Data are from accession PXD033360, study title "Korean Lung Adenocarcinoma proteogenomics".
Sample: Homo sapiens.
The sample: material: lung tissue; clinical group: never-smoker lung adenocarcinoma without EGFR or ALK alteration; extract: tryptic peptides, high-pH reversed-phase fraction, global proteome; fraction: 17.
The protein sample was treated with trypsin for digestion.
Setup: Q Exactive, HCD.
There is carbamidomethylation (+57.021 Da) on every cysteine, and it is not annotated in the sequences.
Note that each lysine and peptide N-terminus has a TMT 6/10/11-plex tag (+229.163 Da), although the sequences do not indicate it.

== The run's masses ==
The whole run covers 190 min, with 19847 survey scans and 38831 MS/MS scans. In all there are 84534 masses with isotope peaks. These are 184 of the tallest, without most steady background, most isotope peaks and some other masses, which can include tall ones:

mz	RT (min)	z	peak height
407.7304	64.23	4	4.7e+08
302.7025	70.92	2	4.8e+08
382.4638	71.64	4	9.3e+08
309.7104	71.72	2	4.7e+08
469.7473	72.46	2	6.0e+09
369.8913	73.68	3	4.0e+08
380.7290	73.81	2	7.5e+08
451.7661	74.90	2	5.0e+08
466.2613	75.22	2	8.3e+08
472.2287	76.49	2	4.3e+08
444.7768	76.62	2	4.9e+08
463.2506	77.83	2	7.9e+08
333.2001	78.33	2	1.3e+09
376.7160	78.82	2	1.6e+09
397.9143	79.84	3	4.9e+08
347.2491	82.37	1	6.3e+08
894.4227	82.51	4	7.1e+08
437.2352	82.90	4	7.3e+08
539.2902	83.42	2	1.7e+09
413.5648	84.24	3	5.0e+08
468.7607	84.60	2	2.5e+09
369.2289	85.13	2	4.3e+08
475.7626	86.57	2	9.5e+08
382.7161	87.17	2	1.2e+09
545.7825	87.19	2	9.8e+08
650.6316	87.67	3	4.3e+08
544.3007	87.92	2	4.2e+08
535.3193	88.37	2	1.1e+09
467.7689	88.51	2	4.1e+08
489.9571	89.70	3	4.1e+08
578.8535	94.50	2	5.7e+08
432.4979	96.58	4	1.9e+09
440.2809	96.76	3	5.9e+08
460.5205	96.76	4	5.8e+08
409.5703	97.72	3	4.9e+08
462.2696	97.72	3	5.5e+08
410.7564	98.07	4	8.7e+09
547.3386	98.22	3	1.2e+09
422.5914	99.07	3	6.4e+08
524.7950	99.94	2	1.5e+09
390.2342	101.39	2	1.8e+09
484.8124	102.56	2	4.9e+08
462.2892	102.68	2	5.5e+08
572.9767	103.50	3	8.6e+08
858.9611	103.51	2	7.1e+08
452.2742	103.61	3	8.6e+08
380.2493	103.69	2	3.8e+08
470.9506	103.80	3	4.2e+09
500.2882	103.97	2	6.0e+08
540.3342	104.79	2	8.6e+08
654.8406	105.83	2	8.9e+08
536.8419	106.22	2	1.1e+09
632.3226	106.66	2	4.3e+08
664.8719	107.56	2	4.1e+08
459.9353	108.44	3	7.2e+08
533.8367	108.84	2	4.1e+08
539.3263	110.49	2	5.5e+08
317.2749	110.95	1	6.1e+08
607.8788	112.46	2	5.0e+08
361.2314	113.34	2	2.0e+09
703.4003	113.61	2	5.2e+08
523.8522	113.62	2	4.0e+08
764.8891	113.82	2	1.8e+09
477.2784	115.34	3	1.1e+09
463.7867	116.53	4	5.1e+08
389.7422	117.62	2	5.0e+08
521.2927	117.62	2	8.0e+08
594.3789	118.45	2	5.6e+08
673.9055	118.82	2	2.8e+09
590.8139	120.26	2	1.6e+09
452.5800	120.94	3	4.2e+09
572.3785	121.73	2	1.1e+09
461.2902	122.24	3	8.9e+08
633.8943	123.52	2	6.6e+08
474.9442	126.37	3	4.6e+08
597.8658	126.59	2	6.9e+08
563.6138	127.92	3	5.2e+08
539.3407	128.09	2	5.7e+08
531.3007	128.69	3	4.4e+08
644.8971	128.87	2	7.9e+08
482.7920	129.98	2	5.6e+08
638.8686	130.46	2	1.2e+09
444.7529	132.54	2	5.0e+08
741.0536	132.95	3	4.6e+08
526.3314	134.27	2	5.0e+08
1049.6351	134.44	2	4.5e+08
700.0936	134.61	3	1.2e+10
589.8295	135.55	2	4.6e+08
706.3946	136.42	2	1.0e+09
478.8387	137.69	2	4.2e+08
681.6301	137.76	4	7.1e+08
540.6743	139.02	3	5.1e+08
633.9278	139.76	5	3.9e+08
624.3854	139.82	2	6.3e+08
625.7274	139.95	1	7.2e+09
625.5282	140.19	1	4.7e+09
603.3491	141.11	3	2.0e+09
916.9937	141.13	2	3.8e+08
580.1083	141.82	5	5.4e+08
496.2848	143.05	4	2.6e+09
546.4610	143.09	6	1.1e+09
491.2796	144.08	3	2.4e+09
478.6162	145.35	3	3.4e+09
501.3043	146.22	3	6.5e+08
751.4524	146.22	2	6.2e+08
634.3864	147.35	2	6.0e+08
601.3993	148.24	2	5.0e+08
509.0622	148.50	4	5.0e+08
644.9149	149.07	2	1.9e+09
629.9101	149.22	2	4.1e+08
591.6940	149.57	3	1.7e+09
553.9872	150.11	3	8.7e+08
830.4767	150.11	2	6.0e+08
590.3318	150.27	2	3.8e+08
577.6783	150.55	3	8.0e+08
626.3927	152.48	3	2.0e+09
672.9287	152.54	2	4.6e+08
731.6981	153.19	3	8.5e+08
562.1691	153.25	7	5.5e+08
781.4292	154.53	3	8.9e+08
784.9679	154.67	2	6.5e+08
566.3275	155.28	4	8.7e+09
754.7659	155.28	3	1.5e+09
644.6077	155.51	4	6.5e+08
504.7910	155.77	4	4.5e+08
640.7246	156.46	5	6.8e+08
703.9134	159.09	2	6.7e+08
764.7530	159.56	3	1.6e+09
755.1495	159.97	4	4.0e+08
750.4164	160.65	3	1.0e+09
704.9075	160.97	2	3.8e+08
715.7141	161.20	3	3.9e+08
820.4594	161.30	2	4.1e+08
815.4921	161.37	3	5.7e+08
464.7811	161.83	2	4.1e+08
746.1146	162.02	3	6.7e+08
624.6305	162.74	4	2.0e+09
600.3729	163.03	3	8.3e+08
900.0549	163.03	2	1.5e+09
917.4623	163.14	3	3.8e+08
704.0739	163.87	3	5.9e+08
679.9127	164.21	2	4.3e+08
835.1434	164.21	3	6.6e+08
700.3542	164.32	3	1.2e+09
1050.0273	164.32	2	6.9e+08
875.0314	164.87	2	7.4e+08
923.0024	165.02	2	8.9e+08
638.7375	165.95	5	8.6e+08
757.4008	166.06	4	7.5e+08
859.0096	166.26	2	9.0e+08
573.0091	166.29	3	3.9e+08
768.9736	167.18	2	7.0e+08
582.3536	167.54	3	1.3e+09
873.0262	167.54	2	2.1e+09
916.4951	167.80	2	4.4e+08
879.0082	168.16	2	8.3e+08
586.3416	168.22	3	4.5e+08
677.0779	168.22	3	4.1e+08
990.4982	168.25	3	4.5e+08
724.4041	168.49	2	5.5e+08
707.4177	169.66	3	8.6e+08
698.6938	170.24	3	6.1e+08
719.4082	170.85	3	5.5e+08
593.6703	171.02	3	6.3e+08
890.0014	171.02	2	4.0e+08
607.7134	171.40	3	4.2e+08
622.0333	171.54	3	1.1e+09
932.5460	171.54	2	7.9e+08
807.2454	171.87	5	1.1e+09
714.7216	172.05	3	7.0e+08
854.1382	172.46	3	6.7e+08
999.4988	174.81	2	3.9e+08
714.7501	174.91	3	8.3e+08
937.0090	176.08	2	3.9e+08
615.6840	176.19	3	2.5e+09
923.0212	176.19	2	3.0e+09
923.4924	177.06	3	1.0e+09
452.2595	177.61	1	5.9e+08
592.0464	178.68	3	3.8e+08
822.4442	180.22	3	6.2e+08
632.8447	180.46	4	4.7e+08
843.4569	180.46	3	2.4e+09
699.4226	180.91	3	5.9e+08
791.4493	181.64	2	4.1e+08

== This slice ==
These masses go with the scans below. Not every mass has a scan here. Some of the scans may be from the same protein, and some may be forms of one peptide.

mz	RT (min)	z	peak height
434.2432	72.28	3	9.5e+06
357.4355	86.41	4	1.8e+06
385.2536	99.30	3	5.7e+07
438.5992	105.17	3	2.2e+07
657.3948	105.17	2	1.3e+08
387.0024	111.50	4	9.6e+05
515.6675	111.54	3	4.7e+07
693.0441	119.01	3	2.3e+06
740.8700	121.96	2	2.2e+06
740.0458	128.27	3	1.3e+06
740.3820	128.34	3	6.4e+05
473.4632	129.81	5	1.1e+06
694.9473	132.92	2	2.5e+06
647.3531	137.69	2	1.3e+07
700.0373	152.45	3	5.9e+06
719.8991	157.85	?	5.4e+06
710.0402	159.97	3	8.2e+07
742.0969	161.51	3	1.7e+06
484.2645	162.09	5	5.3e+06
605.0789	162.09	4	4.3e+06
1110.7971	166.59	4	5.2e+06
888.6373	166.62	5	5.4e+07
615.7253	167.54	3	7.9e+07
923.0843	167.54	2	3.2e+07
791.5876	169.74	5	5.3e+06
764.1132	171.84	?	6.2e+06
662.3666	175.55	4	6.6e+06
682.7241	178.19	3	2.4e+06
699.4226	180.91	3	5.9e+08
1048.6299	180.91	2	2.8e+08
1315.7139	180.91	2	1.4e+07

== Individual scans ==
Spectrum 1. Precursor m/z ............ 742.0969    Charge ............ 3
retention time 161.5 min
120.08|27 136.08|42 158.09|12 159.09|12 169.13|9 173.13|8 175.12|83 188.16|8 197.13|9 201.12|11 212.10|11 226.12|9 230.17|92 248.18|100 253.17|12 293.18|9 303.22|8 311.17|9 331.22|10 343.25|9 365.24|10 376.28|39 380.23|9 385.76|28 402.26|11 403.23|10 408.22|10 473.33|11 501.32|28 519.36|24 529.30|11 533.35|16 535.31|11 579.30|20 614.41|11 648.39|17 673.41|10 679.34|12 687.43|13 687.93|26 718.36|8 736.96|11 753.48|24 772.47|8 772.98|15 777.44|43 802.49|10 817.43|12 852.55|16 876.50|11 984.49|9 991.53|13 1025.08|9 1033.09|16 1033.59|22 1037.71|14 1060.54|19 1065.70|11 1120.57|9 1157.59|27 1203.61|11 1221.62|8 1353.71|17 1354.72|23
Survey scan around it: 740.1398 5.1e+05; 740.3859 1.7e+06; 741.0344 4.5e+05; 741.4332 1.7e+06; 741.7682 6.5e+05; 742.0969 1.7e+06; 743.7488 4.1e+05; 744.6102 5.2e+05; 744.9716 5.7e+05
What each peak is:
m/z 175.12: y1
m/z 403.23: y3
m/z 679.34: y5
m/z 1060.54: y9
m/z 1157.59: y10
m/z 579.30: y10(2+)
m/z 1353.71: y12
m/z 331.22: b1
m/z 402.26: b2
m/z 501.32: b3
m/z 614.41: b4
m/z 385.76: b5(2+)
m/z 1065.70: b8
m/z 533.35: b8(2+)
m/z 687.43: b11(2+)
m/z 736.96: b12(2+)
m/z 772.47: b13(2+)
m/z 158.09: y1-NH3
m/z 753.48: b5-NH3
m/z 852.55: b6-NH3
m/z 303.22: a1
m/z 473.33: a3
m/z 1037.71: a8
m/z 311.17: internal PNV
m/z 408.22: internal VPPN
m/z 120.08: Imm-F
m/z 230.17: cleaved tag
m/z 687.93: b11(2+) 13C
m/z 772.98: b13(2+) 13C
m/z 1354.72: y12 13C
Best match: TAVLRVPVPPNVAFELDR isolated at M+2
Assignment confidence: probable

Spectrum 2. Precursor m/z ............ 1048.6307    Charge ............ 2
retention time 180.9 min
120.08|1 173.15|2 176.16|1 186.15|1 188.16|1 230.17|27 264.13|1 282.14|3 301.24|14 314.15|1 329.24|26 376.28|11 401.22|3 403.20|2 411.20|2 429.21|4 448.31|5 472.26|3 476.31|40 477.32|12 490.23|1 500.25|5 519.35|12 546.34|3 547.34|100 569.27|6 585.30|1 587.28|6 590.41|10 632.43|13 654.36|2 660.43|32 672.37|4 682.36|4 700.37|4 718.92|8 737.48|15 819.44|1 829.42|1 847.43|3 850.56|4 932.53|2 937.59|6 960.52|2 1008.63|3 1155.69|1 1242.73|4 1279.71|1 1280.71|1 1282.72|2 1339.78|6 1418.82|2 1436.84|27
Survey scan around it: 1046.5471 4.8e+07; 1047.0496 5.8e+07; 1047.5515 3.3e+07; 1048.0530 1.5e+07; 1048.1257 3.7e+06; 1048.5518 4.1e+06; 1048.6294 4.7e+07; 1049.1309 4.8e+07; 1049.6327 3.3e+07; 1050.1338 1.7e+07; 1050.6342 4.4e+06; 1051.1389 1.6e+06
What each peak is:
m/z 376.28: y1
m/z 477.32: y2
m/z 590.41: y3
m/z 737.48: y4
m/z 850.56: y5
m/z 937.59: y6
m/z 1008.63: y7
m/z 1155.69: y8
m/z 1242.73: y9
m/z 1339.78: y10
m/z 1436.84: y11
m/z 718.92: y11(2+)
m/z 329.24: b1
m/z 476.31: b2
m/z 547.34: b3
m/z 660.43: b4
m/z 1418.82: y11-H2O
m/z 301.24: a1
m/z 448.31: a2
m/z 519.35: a3
m/z 632.43: a4
m/z 264.13: internal PPS-H2O
m/z 282.14: internal PPS
m/z 403.20: internal PSFA
m/z 429.21: internal PPSF
m/z 490.23: internal PSFAS
m/z 500.25: internal PPSFA
m/z 587.28: internal PPSFAS
m/z 120.08: Imm-F
m/z 230.17: cleaved tag
Best match: VFAIPPSFASIFLTK
Assignment confidence: confident

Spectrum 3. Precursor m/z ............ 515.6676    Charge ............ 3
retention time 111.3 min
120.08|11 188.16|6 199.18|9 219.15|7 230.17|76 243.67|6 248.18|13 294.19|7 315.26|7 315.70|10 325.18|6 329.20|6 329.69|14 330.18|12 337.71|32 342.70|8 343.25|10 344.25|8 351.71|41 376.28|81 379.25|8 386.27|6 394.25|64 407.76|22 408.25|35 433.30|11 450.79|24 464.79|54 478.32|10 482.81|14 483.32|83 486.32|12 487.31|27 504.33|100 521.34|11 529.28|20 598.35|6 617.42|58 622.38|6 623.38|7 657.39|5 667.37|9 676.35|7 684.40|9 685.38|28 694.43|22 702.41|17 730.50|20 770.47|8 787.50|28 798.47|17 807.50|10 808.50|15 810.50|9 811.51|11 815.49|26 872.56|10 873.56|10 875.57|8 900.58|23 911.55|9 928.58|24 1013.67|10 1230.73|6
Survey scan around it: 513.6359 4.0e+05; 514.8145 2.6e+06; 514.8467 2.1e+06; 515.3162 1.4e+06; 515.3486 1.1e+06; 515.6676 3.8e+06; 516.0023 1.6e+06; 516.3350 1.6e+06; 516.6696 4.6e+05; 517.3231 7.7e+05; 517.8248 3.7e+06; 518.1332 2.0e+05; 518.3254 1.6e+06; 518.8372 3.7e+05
What each peak is:
m/z 376.28: y1
m/z 504.33: y2
m/z 617.42: y3
m/z 730.50: y4
m/z 386.27: b1
m/z 702.41: b4
m/z 351.71: b4(2+)
m/z 815.49: b5
m/z 408.25: b5(2+)
m/z 928.58: b6
m/z 464.79: b6(2+)
m/z 521.34: b7(2+)
m/z 486.32: y2-H2O
m/z 487.31: y2-NH3
m/z 598.35: b3-NH3
m/z 684.40: b4-H2O
m/z 685.38: b4-NH3
m/z 342.70: b4-H2O(2+)
m/z 798.47: b5-NH3
m/z 911.55: b6-NH3
m/z 787.50: a5
m/z 900.58: a6
m/z 230.17: cleaved tag
Best match: RQTSILIQK
Assignment confidence: confident

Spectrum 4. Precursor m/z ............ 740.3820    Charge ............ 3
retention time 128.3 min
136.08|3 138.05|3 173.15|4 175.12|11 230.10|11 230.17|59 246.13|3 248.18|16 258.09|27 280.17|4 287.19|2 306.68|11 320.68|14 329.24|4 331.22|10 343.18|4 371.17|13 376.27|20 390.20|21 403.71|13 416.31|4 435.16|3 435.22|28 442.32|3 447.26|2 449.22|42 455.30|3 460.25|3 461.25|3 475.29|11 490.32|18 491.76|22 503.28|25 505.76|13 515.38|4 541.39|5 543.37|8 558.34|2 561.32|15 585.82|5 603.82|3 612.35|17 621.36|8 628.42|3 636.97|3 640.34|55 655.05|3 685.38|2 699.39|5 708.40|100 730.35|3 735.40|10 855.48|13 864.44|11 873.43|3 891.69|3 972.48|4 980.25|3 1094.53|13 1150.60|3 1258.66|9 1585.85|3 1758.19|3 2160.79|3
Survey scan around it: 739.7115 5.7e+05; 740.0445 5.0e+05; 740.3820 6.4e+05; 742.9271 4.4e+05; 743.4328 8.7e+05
What each peak is:
m/z 376.27: y1
m/z 490.32: y2
m/z 621.36: y3
m/z 735.40: y4
m/z 864.44: y5
m/z 1094.53: y7
m/z 390.20: b1
m/z 503.28: b2
m/z 640.34: b3
m/z 320.68: b3(2+)
m/z 449.22: b5(2+)
m/z 505.76: b6(2+)
m/z 603.82: b8-H2O(2+)
m/z 475.29: a2
m/z 612.35: a3
m/z 371.17: internal PCI
m/z 230.17: cleaved tag
Best match: CIHPCIITEENMNK isolated at M+2
Assignment confidence: confident

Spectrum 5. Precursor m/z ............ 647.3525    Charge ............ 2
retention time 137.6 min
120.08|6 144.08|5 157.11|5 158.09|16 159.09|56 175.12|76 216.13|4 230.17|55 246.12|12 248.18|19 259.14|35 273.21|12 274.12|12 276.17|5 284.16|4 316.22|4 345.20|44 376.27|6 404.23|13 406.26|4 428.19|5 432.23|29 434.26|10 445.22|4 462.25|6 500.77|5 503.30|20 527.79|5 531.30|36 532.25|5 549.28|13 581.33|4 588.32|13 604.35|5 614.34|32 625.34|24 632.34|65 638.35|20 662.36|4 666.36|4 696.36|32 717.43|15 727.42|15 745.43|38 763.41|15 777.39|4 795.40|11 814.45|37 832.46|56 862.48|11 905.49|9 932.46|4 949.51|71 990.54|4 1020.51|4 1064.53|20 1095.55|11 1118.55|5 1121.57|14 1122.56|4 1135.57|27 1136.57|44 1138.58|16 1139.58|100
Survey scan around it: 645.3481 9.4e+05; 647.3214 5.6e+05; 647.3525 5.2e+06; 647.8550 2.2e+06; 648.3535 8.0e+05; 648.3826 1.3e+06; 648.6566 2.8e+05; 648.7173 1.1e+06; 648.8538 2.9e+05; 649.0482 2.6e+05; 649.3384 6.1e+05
What each peak is:
m/z 175.12: y1
m/z 276.17: y2
m/z 462.25: y3
m/z 549.28: y4
m/z 662.36: y5
m/z 763.41: y6
m/z 862.48: y7
m/z 949.51: y8
m/z 345.20: b1
m/z 432.23: b2
m/z 531.30: b3
m/z 632.34: b4
m/z 745.43: b5
m/z 832.46: b6
m/z 157.11: y1-H2O
m/z 158.09: y1-NH3
m/z 259.14: y2-NH3
m/z 445.22: y3-NH3
m/z 532.25: y4-NH3
m/z 614.34: b4-H2O
m/z 727.42: b5-H2O
m/z 814.45: b6-H2O
m/z 404.23: a2
m/z 503.30: a3
m/z 604.35: a4
m/z 717.43: a5
m/z 638.35: prec-H2O(2+)
m/z 246.12: internal SW-CO
m/z 274.12: internal SW
m/z 159.09: Imm-W
m/z 230.17: cleaved tag
Best match: DSVTISWTR
Assignment confidence: confident

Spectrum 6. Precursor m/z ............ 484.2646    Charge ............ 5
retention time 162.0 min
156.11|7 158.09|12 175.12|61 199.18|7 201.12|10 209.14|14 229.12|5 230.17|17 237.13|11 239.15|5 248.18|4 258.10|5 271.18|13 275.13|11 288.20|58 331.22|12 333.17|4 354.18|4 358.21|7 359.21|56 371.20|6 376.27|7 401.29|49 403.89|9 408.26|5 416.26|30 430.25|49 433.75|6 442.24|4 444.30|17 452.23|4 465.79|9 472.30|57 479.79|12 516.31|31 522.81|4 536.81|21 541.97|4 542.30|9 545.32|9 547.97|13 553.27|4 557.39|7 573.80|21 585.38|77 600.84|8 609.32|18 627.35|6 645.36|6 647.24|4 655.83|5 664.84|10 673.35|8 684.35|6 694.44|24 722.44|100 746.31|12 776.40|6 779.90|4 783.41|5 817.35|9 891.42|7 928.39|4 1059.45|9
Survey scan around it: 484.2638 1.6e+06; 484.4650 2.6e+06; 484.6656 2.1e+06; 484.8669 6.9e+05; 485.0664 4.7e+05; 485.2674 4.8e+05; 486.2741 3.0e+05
What each peak is:
m/z 175.12: y1
m/z 288.20: y2
m/z 401.29: y3
m/z 516.31: y4
m/z 645.36: y5
m/z 776.40: y6
m/z 891.42: y7
m/z 573.80: y9(2+)
m/z 609.32: y10(2+)
m/z 673.35: y11(2+)
m/z 779.90: y13(2+)
m/z 359.21: b1
m/z 472.30: b2
m/z 585.38: b3
m/z 722.44: b4
m/z 430.25: b5(2+)
m/z 479.79: b6(2+)
m/z 536.81: b7(2+)
m/z 358.21: b7(3+)
m/z 600.84: b8(2+)
m/z 547.97: b12(3+)
m/z 158.09: y1-NH3
m/z 271.18: y2-NH3
m/z 627.35: y5-H2O
m/z 664.84: y11-NH3(2+)
m/z 331.22: a1
m/z 444.30: a2
m/z 557.39: a3
m/z 694.44: a4
m/z 201.12: internal DL-CO
m/z 209.14: internal HV-CO
m/z 229.12: internal DL
m/z 237.13: internal HV
m/z 275.13: internal HH
m/z 371.20: internal VRD
m/z 442.24: internal AVRD
m/z 230.17: cleaved tag
Best match: EILHHVNQAVRDMEDLLR
Assignment confidence: confident

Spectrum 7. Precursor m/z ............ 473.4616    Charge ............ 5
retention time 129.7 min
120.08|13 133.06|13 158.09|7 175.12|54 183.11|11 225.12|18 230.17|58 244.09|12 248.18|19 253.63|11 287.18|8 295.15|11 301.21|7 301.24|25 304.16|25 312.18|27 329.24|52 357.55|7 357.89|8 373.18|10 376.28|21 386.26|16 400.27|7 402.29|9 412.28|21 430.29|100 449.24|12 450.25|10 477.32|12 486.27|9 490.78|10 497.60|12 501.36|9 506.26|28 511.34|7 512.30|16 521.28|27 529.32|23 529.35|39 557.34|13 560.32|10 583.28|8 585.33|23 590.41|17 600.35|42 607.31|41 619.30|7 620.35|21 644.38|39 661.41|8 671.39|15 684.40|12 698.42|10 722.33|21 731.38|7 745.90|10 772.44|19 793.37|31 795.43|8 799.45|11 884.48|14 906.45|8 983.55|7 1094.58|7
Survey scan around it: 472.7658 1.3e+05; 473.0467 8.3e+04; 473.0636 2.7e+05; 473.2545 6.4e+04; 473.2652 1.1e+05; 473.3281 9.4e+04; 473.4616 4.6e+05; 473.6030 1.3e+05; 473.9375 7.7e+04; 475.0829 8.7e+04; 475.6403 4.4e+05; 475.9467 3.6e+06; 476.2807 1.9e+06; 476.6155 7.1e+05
What each peak is:
m/z 175.12: y1
m/z 312.18: y2
m/z 449.24: y3
m/z 225.12: y3(2+)
m/z 506.26: y4
m/z 253.63: y4(2+)
m/z 607.31: y5
m/z 304.16: y5(2+)
m/z 722.33: y6
m/z 793.37: y7
m/z 906.45: y8
m/z 745.90: y13(2+)
m/z 497.60: y13(3+)
m/z 795.43: y14(2+)
m/z 329.24: b1
m/z 430.29: b2
m/z 529.35: b3
m/z 644.38: b4
m/z 772.44: b5
m/z 158.09: y1-NH3
m/z 295.15: y2-NH3
m/z 412.28: b2-H2O
m/z 511.34: b3-H2O
m/z 301.24: a1
m/z 402.29: a2
m/z 501.36: a3
m/z 244.09: internal DQ
m/z 373.18: internal TDR
m/z 486.27: internal TDRL
m/z 230.17: cleaved tag
Best match: VTVDQVTDRLVIADTGHHR isolated at M+2
Assignment confidence: confident

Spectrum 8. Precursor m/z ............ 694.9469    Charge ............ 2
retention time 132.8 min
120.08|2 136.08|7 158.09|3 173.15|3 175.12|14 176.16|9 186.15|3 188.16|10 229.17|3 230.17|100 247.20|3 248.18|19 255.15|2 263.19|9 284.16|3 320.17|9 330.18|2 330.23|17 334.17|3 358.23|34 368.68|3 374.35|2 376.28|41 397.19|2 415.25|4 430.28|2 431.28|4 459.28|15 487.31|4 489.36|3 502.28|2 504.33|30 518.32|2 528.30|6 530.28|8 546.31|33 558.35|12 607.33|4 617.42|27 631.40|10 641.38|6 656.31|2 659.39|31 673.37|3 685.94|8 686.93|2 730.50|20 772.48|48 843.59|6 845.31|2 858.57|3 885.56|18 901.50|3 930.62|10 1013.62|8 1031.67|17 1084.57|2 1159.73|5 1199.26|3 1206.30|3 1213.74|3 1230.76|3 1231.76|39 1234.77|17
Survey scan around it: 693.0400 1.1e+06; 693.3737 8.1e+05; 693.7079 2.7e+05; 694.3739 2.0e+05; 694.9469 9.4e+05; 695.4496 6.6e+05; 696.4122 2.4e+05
Against scan 3, the neutral mass is about 156.10 Da lighter. The peaks in common include scan 3's y1, y2, y3 and y4. Moved by the same mass: scan 3's b4 to 546.31 (b3 here), b5 to 659.39 (b4 here), b6 to 772.48 (b5 here).
What each peak is:
m/z 376.28: y1
m/z 504.33: y2
m/z 617.42: y3
m/z 730.50: y4
m/z 843.59: y5
m/z 930.62: y6
m/z 1031.67: y7
m/z 358.23: b1
m/z 459.28: b2
m/z 546.31: b3
m/z 659.39: b4
m/z 772.48: b5
m/z 885.56: b6
m/z 1013.62: b7
m/z 487.31: y2-NH3
m/z 528.30: b3-H2O
m/z 641.38: b4-H2O
m/z 330.23: a1
m/z 431.28: a2
m/z 518.32: a3
m/z 631.40: a4
m/z 685.94: prec-H2O(2+)
m/z 415.25: internal TSIL
m/z 230.17: cleaved tag
Best match: QTSILIQK
Assignment confidence: confident

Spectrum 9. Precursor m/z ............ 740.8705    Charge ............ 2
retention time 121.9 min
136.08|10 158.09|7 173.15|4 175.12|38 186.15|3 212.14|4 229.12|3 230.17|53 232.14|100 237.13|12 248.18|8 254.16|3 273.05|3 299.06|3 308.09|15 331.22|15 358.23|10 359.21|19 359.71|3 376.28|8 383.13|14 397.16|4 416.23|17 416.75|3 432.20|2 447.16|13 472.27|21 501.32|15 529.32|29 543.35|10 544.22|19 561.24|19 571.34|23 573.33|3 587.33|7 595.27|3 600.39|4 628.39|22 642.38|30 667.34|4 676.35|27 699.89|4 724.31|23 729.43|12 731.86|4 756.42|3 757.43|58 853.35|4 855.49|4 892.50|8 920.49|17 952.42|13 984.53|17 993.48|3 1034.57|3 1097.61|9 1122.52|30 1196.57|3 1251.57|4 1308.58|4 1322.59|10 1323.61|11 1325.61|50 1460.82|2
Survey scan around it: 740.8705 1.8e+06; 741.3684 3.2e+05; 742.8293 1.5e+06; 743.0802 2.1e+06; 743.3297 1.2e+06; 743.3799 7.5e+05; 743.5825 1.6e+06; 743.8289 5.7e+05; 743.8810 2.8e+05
What each peak is:
m/z 308.09: y2
m/z 561.24: y4
m/z 724.31: y5
m/z 853.35: y6
m/z 952.42: y7
m/z 1122.52: y9
m/z 359.21: b1
m/z 416.23: b2
m/z 529.32: b3
m/z 628.39: b4
m/z 757.43: b5
m/z 920.49: b6
m/z 587.33: b8(2+)
m/z 667.34: b9(2+)
m/z 447.16: y3-NH3
m/z 544.22: y4-NH3
m/z 331.22: a1
m/z 501.32: a3
m/z 600.39: a4
m/z 729.43: a5
m/z 892.50: a6
m/z 731.86: prec-H2O(2+)
m/z 136.08: Imm-Y
m/z 230.17: cleaved tag
Best match: EGIVEYPRCE
Assignment confidence: confident

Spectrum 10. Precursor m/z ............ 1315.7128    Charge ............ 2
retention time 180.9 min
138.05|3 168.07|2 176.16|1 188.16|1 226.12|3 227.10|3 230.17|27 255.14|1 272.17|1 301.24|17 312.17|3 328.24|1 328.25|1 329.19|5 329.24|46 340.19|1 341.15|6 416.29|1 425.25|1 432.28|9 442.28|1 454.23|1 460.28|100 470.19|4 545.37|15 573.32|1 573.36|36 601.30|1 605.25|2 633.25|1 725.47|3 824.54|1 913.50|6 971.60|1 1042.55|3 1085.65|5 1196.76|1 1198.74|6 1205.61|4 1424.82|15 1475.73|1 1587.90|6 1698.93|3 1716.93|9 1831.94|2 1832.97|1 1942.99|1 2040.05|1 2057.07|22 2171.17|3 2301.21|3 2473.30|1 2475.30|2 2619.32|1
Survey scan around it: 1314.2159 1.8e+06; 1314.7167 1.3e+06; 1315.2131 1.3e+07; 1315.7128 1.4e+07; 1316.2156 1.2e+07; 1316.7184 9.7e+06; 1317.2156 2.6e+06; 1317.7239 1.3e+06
What each peak is:
m/z 272.17: y2
m/z 329.19: y3
m/z 442.28: y4
m/z 725.47: y7
m/z 824.54: y8
m/z 971.60: y9
m/z 1085.65: y10
m/z 1198.74: y11
m/z 1424.82: y13
m/z 1587.90: y14
m/z 1716.93: y15
m/z 2057.07: y18
m/z 329.24: b1
m/z 460.28: b2
m/z 573.36: b3
m/z 913.50: b6
m/z 1042.55: b7
m/z 1205.61: b8
m/z 255.14: y2-NH3
m/z 312.17: y3-NH3
m/z 425.25: y4-NH3
m/z 1698.93: y15-H2O
m/z 1942.99: y17-NH3
m/z 2040.05: y18-NH3
m/z 301.24: a1
m/z 432.28: a2
m/z 545.37: a3
m/z 226.12: internal PQ
m/z 227.10: internal PE
m/z 340.19: internal PEI
m/z 341.15: internal PQD
m/z 454.23: internal IPQD
m/z 470.19: internal PQDE
m/z 601.30: internal PEINF
m/z 633.25: internal PQDEY
m/z 230.17: cleaved tag
Best match: VMIPQDEYPEINFVGLLIGPR isolated at M+1
Assignment confidence: confident

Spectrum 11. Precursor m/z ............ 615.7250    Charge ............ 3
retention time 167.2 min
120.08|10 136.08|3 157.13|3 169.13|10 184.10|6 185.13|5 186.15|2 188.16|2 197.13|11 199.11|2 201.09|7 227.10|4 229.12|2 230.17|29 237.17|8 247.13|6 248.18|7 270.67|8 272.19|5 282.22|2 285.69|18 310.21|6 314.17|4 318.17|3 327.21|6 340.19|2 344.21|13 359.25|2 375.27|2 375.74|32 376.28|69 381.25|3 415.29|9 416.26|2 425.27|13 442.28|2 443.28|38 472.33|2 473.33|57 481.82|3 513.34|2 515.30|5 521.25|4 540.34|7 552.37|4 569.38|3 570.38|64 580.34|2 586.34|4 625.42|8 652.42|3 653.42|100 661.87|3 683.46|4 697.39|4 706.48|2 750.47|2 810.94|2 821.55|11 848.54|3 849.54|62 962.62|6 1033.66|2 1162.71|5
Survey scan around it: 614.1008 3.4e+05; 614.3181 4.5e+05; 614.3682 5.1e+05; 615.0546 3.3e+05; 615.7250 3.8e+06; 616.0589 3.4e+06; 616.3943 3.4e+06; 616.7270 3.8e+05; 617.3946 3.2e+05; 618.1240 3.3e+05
What each peak is:
m/z 376.28: y1
m/z 473.33: y2
m/z 237.17: y2(2+)
m/z 570.38: y3
m/z 285.69: y3(2+)
m/z 683.46: y4
m/z 442.28: y6(2+)
m/z 344.21: b1
m/z 443.28: b2
m/z 540.34: b3
m/z 653.42: b4
m/z 750.47: b5
m/z 849.54: b6
m/z 962.62: b7
m/z 1033.66: b8
m/z 1162.71: b9
m/z 359.25: y1-NH3
m/z 552.37: y3-H2O
m/z 425.27: b2-H2O
m/z 415.29: a2
m/z 625.42: a4
m/z 821.55: a6
m/z 157.13: internal IA-CO
m/z 169.13: internal VP-CO
m/z 185.13: internal IA
m/z 197.13: internal VP
m/z 201.09: internal AE
m/z 310.21: internal VPL
m/z 314.17: internal IAE
m/z 340.19: internal ELP
m/z 381.25: internal PVIA
m/z 230.17: cleaved tag
Best match: NVPLPVIAELPPK
Assignment confidence: confident

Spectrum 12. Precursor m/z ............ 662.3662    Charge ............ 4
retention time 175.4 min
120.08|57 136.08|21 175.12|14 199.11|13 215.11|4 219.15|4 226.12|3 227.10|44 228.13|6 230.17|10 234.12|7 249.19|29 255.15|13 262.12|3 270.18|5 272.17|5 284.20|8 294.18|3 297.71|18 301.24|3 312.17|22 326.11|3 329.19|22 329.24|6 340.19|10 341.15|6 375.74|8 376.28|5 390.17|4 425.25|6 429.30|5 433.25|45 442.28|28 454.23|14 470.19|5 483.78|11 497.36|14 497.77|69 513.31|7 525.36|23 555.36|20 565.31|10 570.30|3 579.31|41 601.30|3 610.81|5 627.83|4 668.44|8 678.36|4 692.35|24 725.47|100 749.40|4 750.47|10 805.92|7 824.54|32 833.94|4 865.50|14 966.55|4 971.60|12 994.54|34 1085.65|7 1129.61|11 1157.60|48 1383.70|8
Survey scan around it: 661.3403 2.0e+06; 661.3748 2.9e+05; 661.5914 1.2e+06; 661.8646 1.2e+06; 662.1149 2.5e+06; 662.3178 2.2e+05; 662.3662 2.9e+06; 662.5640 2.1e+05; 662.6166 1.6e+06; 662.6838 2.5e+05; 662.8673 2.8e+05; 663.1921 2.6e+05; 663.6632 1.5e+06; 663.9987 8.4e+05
What each peak is:
m/z 175.12: y1
m/z 272.17: y2
m/z 329.19: y3
m/z 442.28: y4
m/z 555.36: y5
m/z 668.44: y6
m/z 725.47: y7
m/z 824.54: y8
m/z 971.60: y9
m/z 1085.65: y10
m/z 329.24: b1
m/z 255.15: y2-NH3
m/z 312.17: y3-NH3
m/z 425.25: y4-NH3
m/z 525.36: b3-CH4SO
m/z 750.47: b5-CH4SO
m/z 865.50: b6-CH4SO
m/z 994.54: b7-CH4SO
m/z 1157.60: b8-CH4SO
m/z 1383.70: b10-CH4SO
m/z 301.24: a1
m/z 270.18: internal VGL
m/z 284.20: internal GLL
m/z 340.19: internal PEI
m/z 341.15: internal PQD
m/z 390.17: internal EYP
m/z 454.23: internal IPQD
m/z 470.19: internal PQDE
m/z 601.30: internal PEINF
m/z 120.08: Imm-F
m/z 136.08: Imm-Y
m/z 230.17: cleaved tag
Best match: VM[Oxidation]IPQDEYPEINFVGLLIGPR isolated at M+1
Assignment confidence: likely
Not ruled out: VMIP[Oxidation]QDEYPEINFVGLLIGPR isolated at M+1, unlikely

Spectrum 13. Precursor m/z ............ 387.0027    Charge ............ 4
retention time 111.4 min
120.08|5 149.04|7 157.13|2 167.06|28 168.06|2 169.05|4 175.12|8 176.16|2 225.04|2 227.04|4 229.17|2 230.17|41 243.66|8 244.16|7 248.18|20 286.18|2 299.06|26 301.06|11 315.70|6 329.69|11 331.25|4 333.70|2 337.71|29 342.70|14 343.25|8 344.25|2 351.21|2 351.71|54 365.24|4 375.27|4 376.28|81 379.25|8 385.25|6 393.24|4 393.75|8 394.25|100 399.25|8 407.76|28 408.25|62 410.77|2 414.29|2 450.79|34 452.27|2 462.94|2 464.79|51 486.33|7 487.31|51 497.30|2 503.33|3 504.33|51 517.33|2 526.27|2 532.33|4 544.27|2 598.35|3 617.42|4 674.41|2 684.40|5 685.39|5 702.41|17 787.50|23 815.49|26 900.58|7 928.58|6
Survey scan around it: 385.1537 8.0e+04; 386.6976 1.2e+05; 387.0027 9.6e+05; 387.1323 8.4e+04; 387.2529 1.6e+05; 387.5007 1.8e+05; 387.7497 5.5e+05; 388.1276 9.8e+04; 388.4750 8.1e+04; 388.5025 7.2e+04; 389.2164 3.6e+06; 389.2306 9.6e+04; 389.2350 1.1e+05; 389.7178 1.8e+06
The same neutral mass as scan 3, at another charge and at about the same time. Shared peaks include scan 3's b4(2+), b5, b5(2+), b6, b6(2+), y1, y2 and y3.
What each peak is:
m/z 376.28: y1
m/z 504.33: y2
m/z 617.42: y3
m/z 702.41: b4
m/z 351.71: b4(2+)
m/z 815.49: b5
m/z 408.25: b5(2+)
m/z 928.58: b6
m/z 464.79: b6(2+)
m/z 486.33: y2-H2O
m/z 487.31: y2-NH3
m/z 244.16: y2-NH3(2+)
m/z 497.30: b2-NH3
m/z 598.35: b3-NH3
m/z 684.40: b4-H2O
m/z 685.39: b4-NH3
m/z 342.70: b4-H2O(2+)
m/z 399.25: b5-H2O(2+)
m/z 787.50: a5
m/z 900.58: a6
m/z 230.17: cleaved tag
Best match: RQTSILIQK
Assignment confidence: confident

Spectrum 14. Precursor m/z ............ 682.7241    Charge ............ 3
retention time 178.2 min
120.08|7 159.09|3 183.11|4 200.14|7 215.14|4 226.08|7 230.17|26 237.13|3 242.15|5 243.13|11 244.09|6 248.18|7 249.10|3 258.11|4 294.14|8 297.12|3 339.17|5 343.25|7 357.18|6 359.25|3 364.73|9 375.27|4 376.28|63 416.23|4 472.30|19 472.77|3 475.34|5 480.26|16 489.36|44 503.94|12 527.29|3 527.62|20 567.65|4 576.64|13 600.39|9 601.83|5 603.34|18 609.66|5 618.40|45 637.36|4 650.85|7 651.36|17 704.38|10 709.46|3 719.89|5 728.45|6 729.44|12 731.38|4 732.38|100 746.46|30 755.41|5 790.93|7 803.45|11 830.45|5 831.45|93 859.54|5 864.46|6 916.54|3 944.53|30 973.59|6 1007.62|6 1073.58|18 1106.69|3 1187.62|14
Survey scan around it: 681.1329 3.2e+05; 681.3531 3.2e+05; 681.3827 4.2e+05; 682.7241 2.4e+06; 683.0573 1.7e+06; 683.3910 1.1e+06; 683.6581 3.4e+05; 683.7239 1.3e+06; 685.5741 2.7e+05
What each peak is:
m/z 376.28: y1
m/z 489.36: y2
m/z 618.40: y3
m/z 746.46: y4
m/z 859.54: y5
m/z 973.59: y6
m/z 343.25: b1
m/z 472.30: b2
m/z 603.34: b3
m/z 732.38: b4
m/z 831.45: b5
m/z 944.53: b6
m/z 1073.58: b7
m/z 1187.62: b8
m/z 359.25: y1-NH3
m/z 600.39: y3-H2O
m/z 728.45: y4-H2O
m/z 729.44: y4-NH3
m/z 364.73: y4-H2O(2+)
m/z 704.38: a4
m/z 803.45: a5
m/z 916.54: a6
m/z 215.14: internal LE-CO
m/z 226.08: internal EN-H2O
m/z 242.15: internal LQ
m/z 243.13: internal LE
m/z 244.09: internal EN
m/z 258.11: internal QE
m/z 339.17: internal LEN-H2O
m/z 357.18: internal LEN
m/z 230.17: cleaved tag
Best match: LEMEVLENLQELK
Assignment confidence: confident

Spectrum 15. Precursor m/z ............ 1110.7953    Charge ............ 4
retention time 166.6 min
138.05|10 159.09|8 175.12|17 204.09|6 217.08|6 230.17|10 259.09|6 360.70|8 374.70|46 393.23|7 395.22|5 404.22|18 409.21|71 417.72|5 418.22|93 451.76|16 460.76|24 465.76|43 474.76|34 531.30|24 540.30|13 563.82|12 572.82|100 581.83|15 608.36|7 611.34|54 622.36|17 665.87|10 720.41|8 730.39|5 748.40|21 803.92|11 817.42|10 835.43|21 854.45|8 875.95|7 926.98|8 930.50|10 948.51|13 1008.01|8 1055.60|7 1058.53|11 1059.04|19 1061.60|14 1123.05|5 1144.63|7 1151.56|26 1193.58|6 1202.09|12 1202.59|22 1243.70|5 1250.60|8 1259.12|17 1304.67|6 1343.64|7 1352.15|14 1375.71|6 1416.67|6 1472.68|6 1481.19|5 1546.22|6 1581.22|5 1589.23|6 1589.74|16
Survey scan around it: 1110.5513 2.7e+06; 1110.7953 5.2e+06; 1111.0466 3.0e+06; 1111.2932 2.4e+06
What each peak is:
m/z 175.12: y1
m/z 1055.60: y9
m/z 875.95: y15(2+)
m/z 1008.01: y17(2+)
m/z 1058.53: y18(2+)
m/z 1123.05: y19(2+)
m/z 1151.56: y20(2+)
m/z 1202.09: y21(2+)
m/z 1259.12: y22(2+)
m/z 1352.15: y23(2+)
m/z 1416.67: y24(2+)
m/z 1481.19: y25(2+)
m/z 1589.23: y27(2+)
m/z 393.23: b1
m/z 540.30: b2
m/z 611.34: b3
m/z 748.40: b4
m/z 374.70: b4(2+)
m/z 835.43: b5
m/z 418.22: b5(2+)
m/z 948.51: b6
m/z 474.76: b6(2+)
m/z 1061.60: b7
m/z 531.30: b7(2+)
m/z 581.83: b8(2+)
m/z 803.92: b12(2+)
m/z 854.45: y7-NH3
m/z 1304.67: y11-NH3
m/z 1375.71: y12-NH3
m/z 1193.58: y21-NH3(2+)
m/z 1250.60: y22-NH3(2+)
m/z 1343.64: y23-NH3(2+)
m/z 1472.68: y25-NH3(2+)
m/z 730.39: b4-H2O
m/z 817.42: b5-H2O
m/z 409.21: b5-H2O(2+)
m/z 930.50: b6-H2O
m/z 465.76: b6-H2O(2+)
m/z 1144.63: b8-H2O
m/z 572.82: b8-H2O(2+)
m/z 1243.70: b9-H2O
m/z 622.36: b9-H2O(2+)
m/z 665.87: b10-H2O(2+)
m/z 720.41: a4
m/z 217.08: internal SE
m/z 259.09: internal EE
m/z 159.09: Imm-W
m/z 230.17: cleaved tag
m/z 1059.04: y18(2+) 13C
m/z 1202.59: y21(2+) 13C
m/z 1589.74: y27(2+) 13C
Best match: YFAHSILTVSEEEWNTGETYTCVVAHEALPNRVTER isolated at M+2
Assignment confidence: confident

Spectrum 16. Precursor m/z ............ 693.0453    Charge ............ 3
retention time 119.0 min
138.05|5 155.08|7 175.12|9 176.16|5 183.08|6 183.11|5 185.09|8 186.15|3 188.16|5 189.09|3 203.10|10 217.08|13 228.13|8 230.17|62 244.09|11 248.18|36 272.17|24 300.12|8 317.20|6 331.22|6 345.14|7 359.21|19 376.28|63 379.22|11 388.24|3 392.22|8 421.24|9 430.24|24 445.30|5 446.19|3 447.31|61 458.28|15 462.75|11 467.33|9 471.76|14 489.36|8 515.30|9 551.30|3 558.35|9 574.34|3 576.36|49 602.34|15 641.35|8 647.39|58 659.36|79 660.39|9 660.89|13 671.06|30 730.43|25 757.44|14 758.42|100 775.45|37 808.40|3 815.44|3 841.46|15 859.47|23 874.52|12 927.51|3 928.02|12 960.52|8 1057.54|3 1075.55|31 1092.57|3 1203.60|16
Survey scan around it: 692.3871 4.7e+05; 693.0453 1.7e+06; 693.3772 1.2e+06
What each peak is:
m/z 376.28: y1
m/z 447.31: y2
m/z 576.36: y3
m/z 647.39: y4
m/z 775.45: y5
m/z 874.52: y6
m/z 359.21: b1
m/z 458.28: b2
m/z 515.30: b3
m/z 602.34: b4
m/z 659.36: b5
m/z 758.42: b6
m/z 859.47: b7
m/z 960.52: b8
m/z 1075.55: b9
m/z 1203.60: b10
m/z 558.35: y3-H2O
m/z 757.44: y5-H2O
m/z 379.22: y5-H2O(2+)
m/z 641.35: b5-H2O
m/z 841.46: b7-H2O
m/z 1057.54: b9-H2O
m/z 331.22: a1
m/z 574.34: a4
m/z 730.43: a6
m/z 185.09: internal TT-H2O
m/z 189.09: internal TD-CO
m/z 203.10: internal TT
m/z 217.08: internal TD
m/z 228.13: internal QV
m/z 244.09: internal DQ
m/z 345.14: internal TDQ
m/z 446.19: internal TTDQ
m/z 230.17: cleaved tag
Best match: Q[Deamidated]VGSGVTTDQVQAEAK
Assignment confidence: confident

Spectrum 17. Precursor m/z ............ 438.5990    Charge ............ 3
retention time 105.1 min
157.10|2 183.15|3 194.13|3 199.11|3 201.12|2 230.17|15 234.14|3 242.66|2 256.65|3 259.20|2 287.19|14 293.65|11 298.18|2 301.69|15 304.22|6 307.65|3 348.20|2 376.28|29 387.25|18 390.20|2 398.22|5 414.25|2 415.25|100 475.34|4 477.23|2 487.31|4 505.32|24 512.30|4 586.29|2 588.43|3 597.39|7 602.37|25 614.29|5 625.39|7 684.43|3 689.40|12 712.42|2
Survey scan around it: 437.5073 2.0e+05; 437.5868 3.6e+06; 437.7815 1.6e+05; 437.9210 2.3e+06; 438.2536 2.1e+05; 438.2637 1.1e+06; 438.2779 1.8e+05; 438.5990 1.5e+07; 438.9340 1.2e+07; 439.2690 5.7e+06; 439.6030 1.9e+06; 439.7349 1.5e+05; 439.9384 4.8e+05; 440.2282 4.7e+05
What each peak is:
m/z 376.28: y1
m/z 505.32: y2
m/z 602.37: y3
m/z 301.69: y3(2+)
m/z 689.40: y4
m/z 287.19: b1
m/z 415.25: b2
m/z 512.30: b3
m/z 625.39: b4
m/z 712.42: b5
m/z 487.31: y2-H2O
m/z 398.22: b2-NH3
m/z 259.20: a1
m/z 387.25: a2
m/z 597.39: a4
m/z 684.43: a5
m/z 201.12: internal LS
m/z 298.18: internal PLS
m/z 230.17: cleaved tag
Best match: GQPLSPEK
Assignment confidence: confident

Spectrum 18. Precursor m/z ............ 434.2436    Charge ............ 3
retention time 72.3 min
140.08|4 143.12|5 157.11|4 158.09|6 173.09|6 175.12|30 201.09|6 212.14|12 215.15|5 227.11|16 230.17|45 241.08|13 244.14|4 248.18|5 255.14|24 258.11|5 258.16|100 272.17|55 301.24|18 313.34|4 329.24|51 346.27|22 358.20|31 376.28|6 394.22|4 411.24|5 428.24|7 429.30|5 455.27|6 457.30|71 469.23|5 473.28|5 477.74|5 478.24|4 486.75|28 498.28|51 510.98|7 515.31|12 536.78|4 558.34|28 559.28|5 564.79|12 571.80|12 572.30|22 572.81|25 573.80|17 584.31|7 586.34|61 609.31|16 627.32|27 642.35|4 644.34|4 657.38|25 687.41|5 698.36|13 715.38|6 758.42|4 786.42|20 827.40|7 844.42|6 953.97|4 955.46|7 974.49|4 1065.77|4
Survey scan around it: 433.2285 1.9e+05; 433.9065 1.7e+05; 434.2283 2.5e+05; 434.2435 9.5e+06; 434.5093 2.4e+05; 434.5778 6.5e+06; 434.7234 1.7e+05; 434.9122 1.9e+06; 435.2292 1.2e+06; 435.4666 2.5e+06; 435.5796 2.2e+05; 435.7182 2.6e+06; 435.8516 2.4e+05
What each peak is:
m/z 175.12: y1
m/z 272.17: y2
m/z 515.31: y4
m/z 258.16: y4(2+)
m/z 644.34: y5
m/z 715.38: y6
m/z 358.20: y6(2+)
m/z 844.42: y7
m/z 486.75: y8(2+)
m/z 329.24: b1
m/z 457.30: b2
m/z 586.34: b3
m/z 657.38: b4
m/z 786.42: b5
m/z 157.11: y1-H2O
m/z 158.09: y1-NH3
m/z 255.14: y2-NH3
m/z 411.24: y3-NH3
m/z 498.28: y4-NH3
m/z 627.32: y5-NH3
m/z 698.36: y6-NH3
m/z 827.40: y7-NH3
m/z 955.46: y8-NH3
m/z 477.74: y8-H2O(2+)
m/z 478.24: y8-NH3(2+)
m/z 301.24: a1
m/z 429.30: a2
m/z 558.34: a3
m/z 758.42: a5
m/z 428.24: prec-H2O(3+)
m/z 173.09: internal EA-CO
m/z 201.09: internal EA
m/z 244.14: internal SR
m/z 258.11: internal QE
m/z 230.17: cleaved tag
Best match: VQEAESRPR
Assignment confidence: confident

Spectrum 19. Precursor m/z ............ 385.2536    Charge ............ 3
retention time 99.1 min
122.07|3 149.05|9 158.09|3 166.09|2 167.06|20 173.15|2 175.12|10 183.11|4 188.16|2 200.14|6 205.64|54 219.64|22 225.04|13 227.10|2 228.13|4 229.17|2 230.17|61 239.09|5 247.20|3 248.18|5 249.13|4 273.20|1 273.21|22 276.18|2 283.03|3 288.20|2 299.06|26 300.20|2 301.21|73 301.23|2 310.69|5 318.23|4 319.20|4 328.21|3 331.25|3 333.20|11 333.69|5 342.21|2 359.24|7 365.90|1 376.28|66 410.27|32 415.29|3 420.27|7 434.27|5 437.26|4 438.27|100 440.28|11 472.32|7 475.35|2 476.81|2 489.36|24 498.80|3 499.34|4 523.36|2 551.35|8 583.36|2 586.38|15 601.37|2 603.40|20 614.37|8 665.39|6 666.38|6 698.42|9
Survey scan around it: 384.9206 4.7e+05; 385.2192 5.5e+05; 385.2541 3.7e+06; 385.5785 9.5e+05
What each peak is: nothing assigned
Best match: no confident match

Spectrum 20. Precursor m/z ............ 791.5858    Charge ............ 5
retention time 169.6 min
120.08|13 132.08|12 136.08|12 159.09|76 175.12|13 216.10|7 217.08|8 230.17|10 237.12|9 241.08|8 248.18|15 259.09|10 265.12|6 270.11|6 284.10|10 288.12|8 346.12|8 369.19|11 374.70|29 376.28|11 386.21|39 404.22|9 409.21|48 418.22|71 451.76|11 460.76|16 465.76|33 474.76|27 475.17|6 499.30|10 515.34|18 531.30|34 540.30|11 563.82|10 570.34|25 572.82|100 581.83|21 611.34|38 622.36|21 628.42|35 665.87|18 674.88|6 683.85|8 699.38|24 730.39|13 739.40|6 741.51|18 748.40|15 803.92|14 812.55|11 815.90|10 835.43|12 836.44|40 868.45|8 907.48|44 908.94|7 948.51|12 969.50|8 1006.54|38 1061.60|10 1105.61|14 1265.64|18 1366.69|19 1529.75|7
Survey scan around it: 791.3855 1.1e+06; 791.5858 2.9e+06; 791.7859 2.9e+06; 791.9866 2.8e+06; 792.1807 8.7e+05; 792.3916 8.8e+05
What each peak is:
m/z 175.12: y1
m/z 386.21: y3
m/z 499.30: y4
m/z 570.34: y5
m/z 699.38: y6
m/z 836.44: y7
m/z 907.48: y8
m/z 1006.54: y9
m/z 1105.61: y10
m/z 1265.64: y11
m/z 1366.69: y12
m/z 683.85: y12(2+)
m/z 1529.75: y13
m/z 815.90: y14(2+)
m/z 908.94: y16(2+)
m/z 540.30: b2
m/z 611.34: b3
m/z 748.40: b4
m/z 374.70: b4(2+)
m/z 835.43: b5
m/z 418.22: b5(2+)
m/z 948.51: b6
m/z 474.76: b6(2+)
m/z 1061.60: b7
m/z 531.30: b7(2+)
m/z 581.83: b8(2+)
m/z 674.88: b10(2+)
m/z 739.40: b11(2+)
m/z 803.92: b12(2+)
m/z 868.45: b13(2+)
m/z 369.19: y3-NH3
m/z 730.39: b4-H2O
m/z 409.21: b5-H2O(2+)
m/z 465.76: b6-H2O(2+)
m/z 572.82: b8-H2O(2+)
m/z 622.36: b9-H2O(2+)
m/z 665.87: b10-H2O(2+)
m/z 216.10: internal NT
m/z 217.08: internal SE
m/z 237.12: internal TY-CO
m/z 241.08: internal EE-H2O
m/z 259.09: internal EE
m/z 265.12: internal TY
m/z 270.11: internal TGE-H2O
m/z 288.12: internal TGE
m/z 346.12: internal SEE
m/z 475.17: internal SEEE
m/z 120.08: Imm-F
m/z 136.08: Imm-Y
m/z 159.09: Imm-W
m/z 230.17: cleaved tag
Best match: YFAHSILTVSEEEWNTGETYTCVVAHEALPNR isolated at M+1
Assignment confidence: probable

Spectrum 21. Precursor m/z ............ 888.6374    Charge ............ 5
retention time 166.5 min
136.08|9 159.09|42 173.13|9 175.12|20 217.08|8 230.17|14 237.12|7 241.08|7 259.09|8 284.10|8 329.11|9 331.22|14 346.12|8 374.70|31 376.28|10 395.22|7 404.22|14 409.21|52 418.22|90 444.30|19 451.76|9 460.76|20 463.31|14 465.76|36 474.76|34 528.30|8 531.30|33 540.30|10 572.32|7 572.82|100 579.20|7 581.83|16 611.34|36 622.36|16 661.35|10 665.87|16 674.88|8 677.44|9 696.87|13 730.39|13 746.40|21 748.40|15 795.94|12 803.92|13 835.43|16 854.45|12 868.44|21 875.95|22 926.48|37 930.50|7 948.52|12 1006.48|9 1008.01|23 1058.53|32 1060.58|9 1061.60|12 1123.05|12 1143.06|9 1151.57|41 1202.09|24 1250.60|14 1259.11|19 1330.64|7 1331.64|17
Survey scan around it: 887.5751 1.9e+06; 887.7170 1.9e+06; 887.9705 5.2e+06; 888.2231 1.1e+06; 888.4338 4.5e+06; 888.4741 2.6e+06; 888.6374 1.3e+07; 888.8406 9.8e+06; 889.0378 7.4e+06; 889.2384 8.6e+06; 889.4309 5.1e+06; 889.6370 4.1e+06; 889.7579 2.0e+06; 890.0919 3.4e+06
What each peak is:
m/z 175.12: y1
m/z 528.30: y9(2+)
m/z 661.35: y11(2+)
m/z 696.87: y12(2+)
m/z 746.40: y13(2+)
m/z 795.94: y14(2+)
m/z 875.95: y15(2+)
m/z 926.48: y16(2+)
m/z 1008.01: y17(2+)
m/z 1058.53: y18(2+)
m/z 1123.05: y19(2+)
m/z 1151.57: y20(2+)
m/z 1202.09: y21(2+)
m/z 1259.11: y22(2+)
m/z 540.30: b2
m/z 611.34: b3
m/z 748.40: b4
m/z 374.70: b4(2+)
m/z 835.43: b5
m/z 418.22: b5(2+)
m/z 948.52: b6
m/z 474.76: b6(2+)
m/z 1061.60: b7
m/z 531.30: b7(2+)
m/z 581.83: b8(2+)
m/z 674.88: b10(2+)
m/z 803.92: b12(2+)
m/z 868.44: b13(2+)
m/z 854.45: y7-NH3
m/z 1143.06: y20-NH3(2+)
m/z 1250.60: y22-NH3(2+)
m/z 730.39: b4-H2O
m/z 409.21: b5-H2O(2+)
m/z 930.50: b6-H2O
m/z 465.76: b6-H2O(2+)
m/z 572.82: b8-H2O(2+)
m/z 622.36: b9-H2O(2+)
m/z 665.87: b10-H2O(2+)
m/z 217.08: internal SE
m/z 241.08: internal EE-H2O
m/z 259.09: internal EE
m/z 346.12: internal SEE
m/z 136.08: Imm-Y
m/z 159.09: Imm-W
m/z 230.17: cleaved tag
Best match: YFAHSILTVSEEEWNTGETYTCVVAHEALPNRVTER isolated at M+1
Assignment confidence: probable

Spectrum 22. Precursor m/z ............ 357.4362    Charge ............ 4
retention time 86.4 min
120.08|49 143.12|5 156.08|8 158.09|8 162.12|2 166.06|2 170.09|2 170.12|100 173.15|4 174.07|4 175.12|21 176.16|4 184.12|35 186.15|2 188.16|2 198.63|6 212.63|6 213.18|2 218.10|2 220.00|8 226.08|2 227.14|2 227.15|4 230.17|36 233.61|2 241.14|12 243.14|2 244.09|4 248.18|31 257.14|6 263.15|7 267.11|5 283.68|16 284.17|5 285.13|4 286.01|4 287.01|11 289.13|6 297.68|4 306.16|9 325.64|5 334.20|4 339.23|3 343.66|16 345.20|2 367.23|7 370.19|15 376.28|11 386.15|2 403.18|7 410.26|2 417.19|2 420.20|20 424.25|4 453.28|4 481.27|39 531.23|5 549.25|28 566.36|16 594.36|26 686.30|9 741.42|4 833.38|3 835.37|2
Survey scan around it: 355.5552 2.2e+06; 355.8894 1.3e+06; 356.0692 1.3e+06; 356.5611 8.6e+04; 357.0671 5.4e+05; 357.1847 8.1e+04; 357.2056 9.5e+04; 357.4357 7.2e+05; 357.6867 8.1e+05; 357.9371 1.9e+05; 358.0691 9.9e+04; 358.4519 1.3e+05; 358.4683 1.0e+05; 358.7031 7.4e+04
What each peak is:
m/z 175.12: y1
m/z 306.16: y2
m/z 420.20: y3
m/z 549.25: y4
m/z 686.30: y5
m/z 343.66: y5(2+)
m/z 833.38: y6
m/z 417.19: y6(2+)
m/z 367.23: b1
m/z 184.12: b1(2+)
m/z 424.25: b2
m/z 212.63: b2(2+)
m/z 481.27: b3
m/z 241.14: b3(2+)
m/z 594.36: b4
m/z 297.68: b4(2+)
m/z 741.42: b5
m/z 158.09: y1-NH3
m/z 289.13: y2-NH3
m/z 403.18: y3-NH3
m/z 531.23: y4-H2O
m/z 339.23: a1
m/z 453.28: a3
m/z 566.36: a4
m/z 226.08: internal EN-H2O
m/z 244.09: internal EN
m/z 257.14: internal FH-CO
m/z 267.11: internal HE
m/z 285.13: internal FH
m/z 120.08: Imm-F
m/z 230.17: cleaved tag
Best match: HGGLFHENMR
Assignment confidence: confident

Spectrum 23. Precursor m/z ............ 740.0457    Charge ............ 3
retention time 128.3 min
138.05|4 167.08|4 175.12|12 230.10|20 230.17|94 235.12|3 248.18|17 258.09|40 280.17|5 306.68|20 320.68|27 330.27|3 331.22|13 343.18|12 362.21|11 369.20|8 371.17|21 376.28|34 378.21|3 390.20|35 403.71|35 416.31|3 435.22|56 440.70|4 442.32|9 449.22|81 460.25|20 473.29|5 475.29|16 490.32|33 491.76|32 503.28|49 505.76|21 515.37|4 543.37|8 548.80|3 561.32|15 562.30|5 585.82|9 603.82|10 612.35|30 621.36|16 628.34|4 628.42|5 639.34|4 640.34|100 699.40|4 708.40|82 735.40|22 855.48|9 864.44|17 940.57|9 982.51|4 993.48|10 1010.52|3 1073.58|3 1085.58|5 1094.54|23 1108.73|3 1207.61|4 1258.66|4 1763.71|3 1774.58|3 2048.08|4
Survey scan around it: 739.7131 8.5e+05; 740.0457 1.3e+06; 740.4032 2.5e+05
What each peak is:
m/z 376.28: y1
m/z 490.32: y2
m/z 621.36: y3
m/z 735.40: y4
m/z 864.44: y5
m/z 993.48: y6
m/z 1094.54: y7
m/z 1207.61: y8
m/z 390.20: b1
m/z 503.28: b2
m/z 640.34: b3
m/z 320.68: b3(2+)
m/z 369.20: b4(2+)
m/z 449.22: b5(2+)
m/z 1010.52: b6
m/z 505.76: b6(2+)
m/z 562.30: b7(2+)
m/z 473.29: y2-NH3
m/z 603.82: b8-H2O(2+)
m/z 362.21: a1
m/z 475.29: a2
m/z 612.35: a3
m/z 982.51: a6
m/z 230.10: internal PC-CO
m/z 235.12: internal HP
m/z 258.09: internal PC
m/z 371.17: internal PCI
m/z 230.17: cleaved tag
Best match: CIHPCIITEENMNK isolated at M+1
Assignment confidence: confident

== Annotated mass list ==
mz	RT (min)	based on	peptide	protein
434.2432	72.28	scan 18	VQEAESRPR	ARHGEF1
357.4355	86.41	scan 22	HGGLFHENMR	CFHR3
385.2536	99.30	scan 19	unlabelled	-
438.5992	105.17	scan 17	GQPLSPEK	IGHM
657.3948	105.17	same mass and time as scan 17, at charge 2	GQPLSPEK	IGHM
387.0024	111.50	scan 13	RQTSILIQK	SPINK1
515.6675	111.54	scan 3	RQTSILIQK	SPINK1
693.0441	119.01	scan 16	Q[Deamidated]VGSGVTTDQVQAEAK	IGHM (or a close relative)
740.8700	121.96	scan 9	EGIVEYPRCE	CFHR3 (or a close relative)
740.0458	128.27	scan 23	CIHPCIITEENMNK isolated at M+1	CFHR3 (or a close relative)
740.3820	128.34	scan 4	CIHPCIITEENMNK isolated at M+2	CFHR3 (or a close relative)
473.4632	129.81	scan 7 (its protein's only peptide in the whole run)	VTVDQVTDRLVIADTGHHR isolated at M+2	NHLRC2 (rests on one peptide)
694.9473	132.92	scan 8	QTSILIQK	SPINK1
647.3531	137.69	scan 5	DSVTISWTR	IGHM (or a close relative)
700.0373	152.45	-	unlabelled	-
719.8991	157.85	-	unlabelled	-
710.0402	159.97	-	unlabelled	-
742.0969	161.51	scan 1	TAVLRVPVPPNVAFELDR isolated at M+2	ARHGEF1
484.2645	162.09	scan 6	EILHHVNQAVRDMEDLLR	ARHGEF1
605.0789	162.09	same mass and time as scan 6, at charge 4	EILHHVNQAVRDMEDLLR	ARHGEF1
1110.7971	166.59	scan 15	YFAHSILTVSEEEWNTGETYTCVVAHEALPNRVTER isolated at M+2	IGHM
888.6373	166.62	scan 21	YFAHSILTVSEEEWNTGETYTCVVAHEALPNRVTER isolated at M+1	IGHM
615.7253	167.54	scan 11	NVPLPVIAELPPK	IGHM (or a close relative)
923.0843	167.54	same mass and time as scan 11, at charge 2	NVPLPVIAELPPK	IGHM (or a close relative)
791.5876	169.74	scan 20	YFAHSILTVSEEEWNTGETYTCVVAHEALPNR isolated at M+1	IGHM
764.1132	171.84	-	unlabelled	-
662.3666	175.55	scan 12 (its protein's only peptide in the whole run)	VM[Oxidation]IPQDEYPEINFVGLLIGPR isolated at M+1 (site uncertain)	SF1 (rests on one peptide)
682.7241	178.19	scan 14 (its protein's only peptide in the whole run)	LEMEVLENLQELK	YJU2 (rests on one peptide)
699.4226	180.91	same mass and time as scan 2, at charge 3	VFAIPPSFASIFLTK	IGHM (or a close relative)
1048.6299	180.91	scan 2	VFAIPPSFASIFLTK	IGHM (or a close relative)
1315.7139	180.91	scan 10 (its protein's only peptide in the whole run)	VMIPQDEYPEINFVGLLIGPR isolated at M+1	SF1 (rests on one peptide)

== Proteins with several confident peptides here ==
- Scans 1, 6 and 18: 3 peptides of Rho guanine nucleotide exchange factor 1 (ARHGEF1, Q92888). These scans cover residues 107-124, 540-548 and 597-614 of its 912 residues.
- Scans 2, 5, 11, 15, 16, 17, 20 and 21: 7 peptides of Immunoglobulin heavy constant mu (IGHM, P01871). These scans cover residues 100-112, 154-169, 224-238, 253-261, 369-376 and 392-427 of its 474 residues. 4 of the peptides could also come from a close relative.
- Scans 3, 8 and 13: 2 peptides of Serine protease inhibitor Kazal-type 1 (SPINK1, P00995). These scans cover residues 67-75 of its 79 residues.
- Scans 4, 9, 22 and 23: 3 peptides of Complement factor H-related protein 3 (CFHR3, Q02985). These scans cover residues 30-39, 264-277 and 321-330 of its 330 residues. 2 of the peptides could also come from a close relative.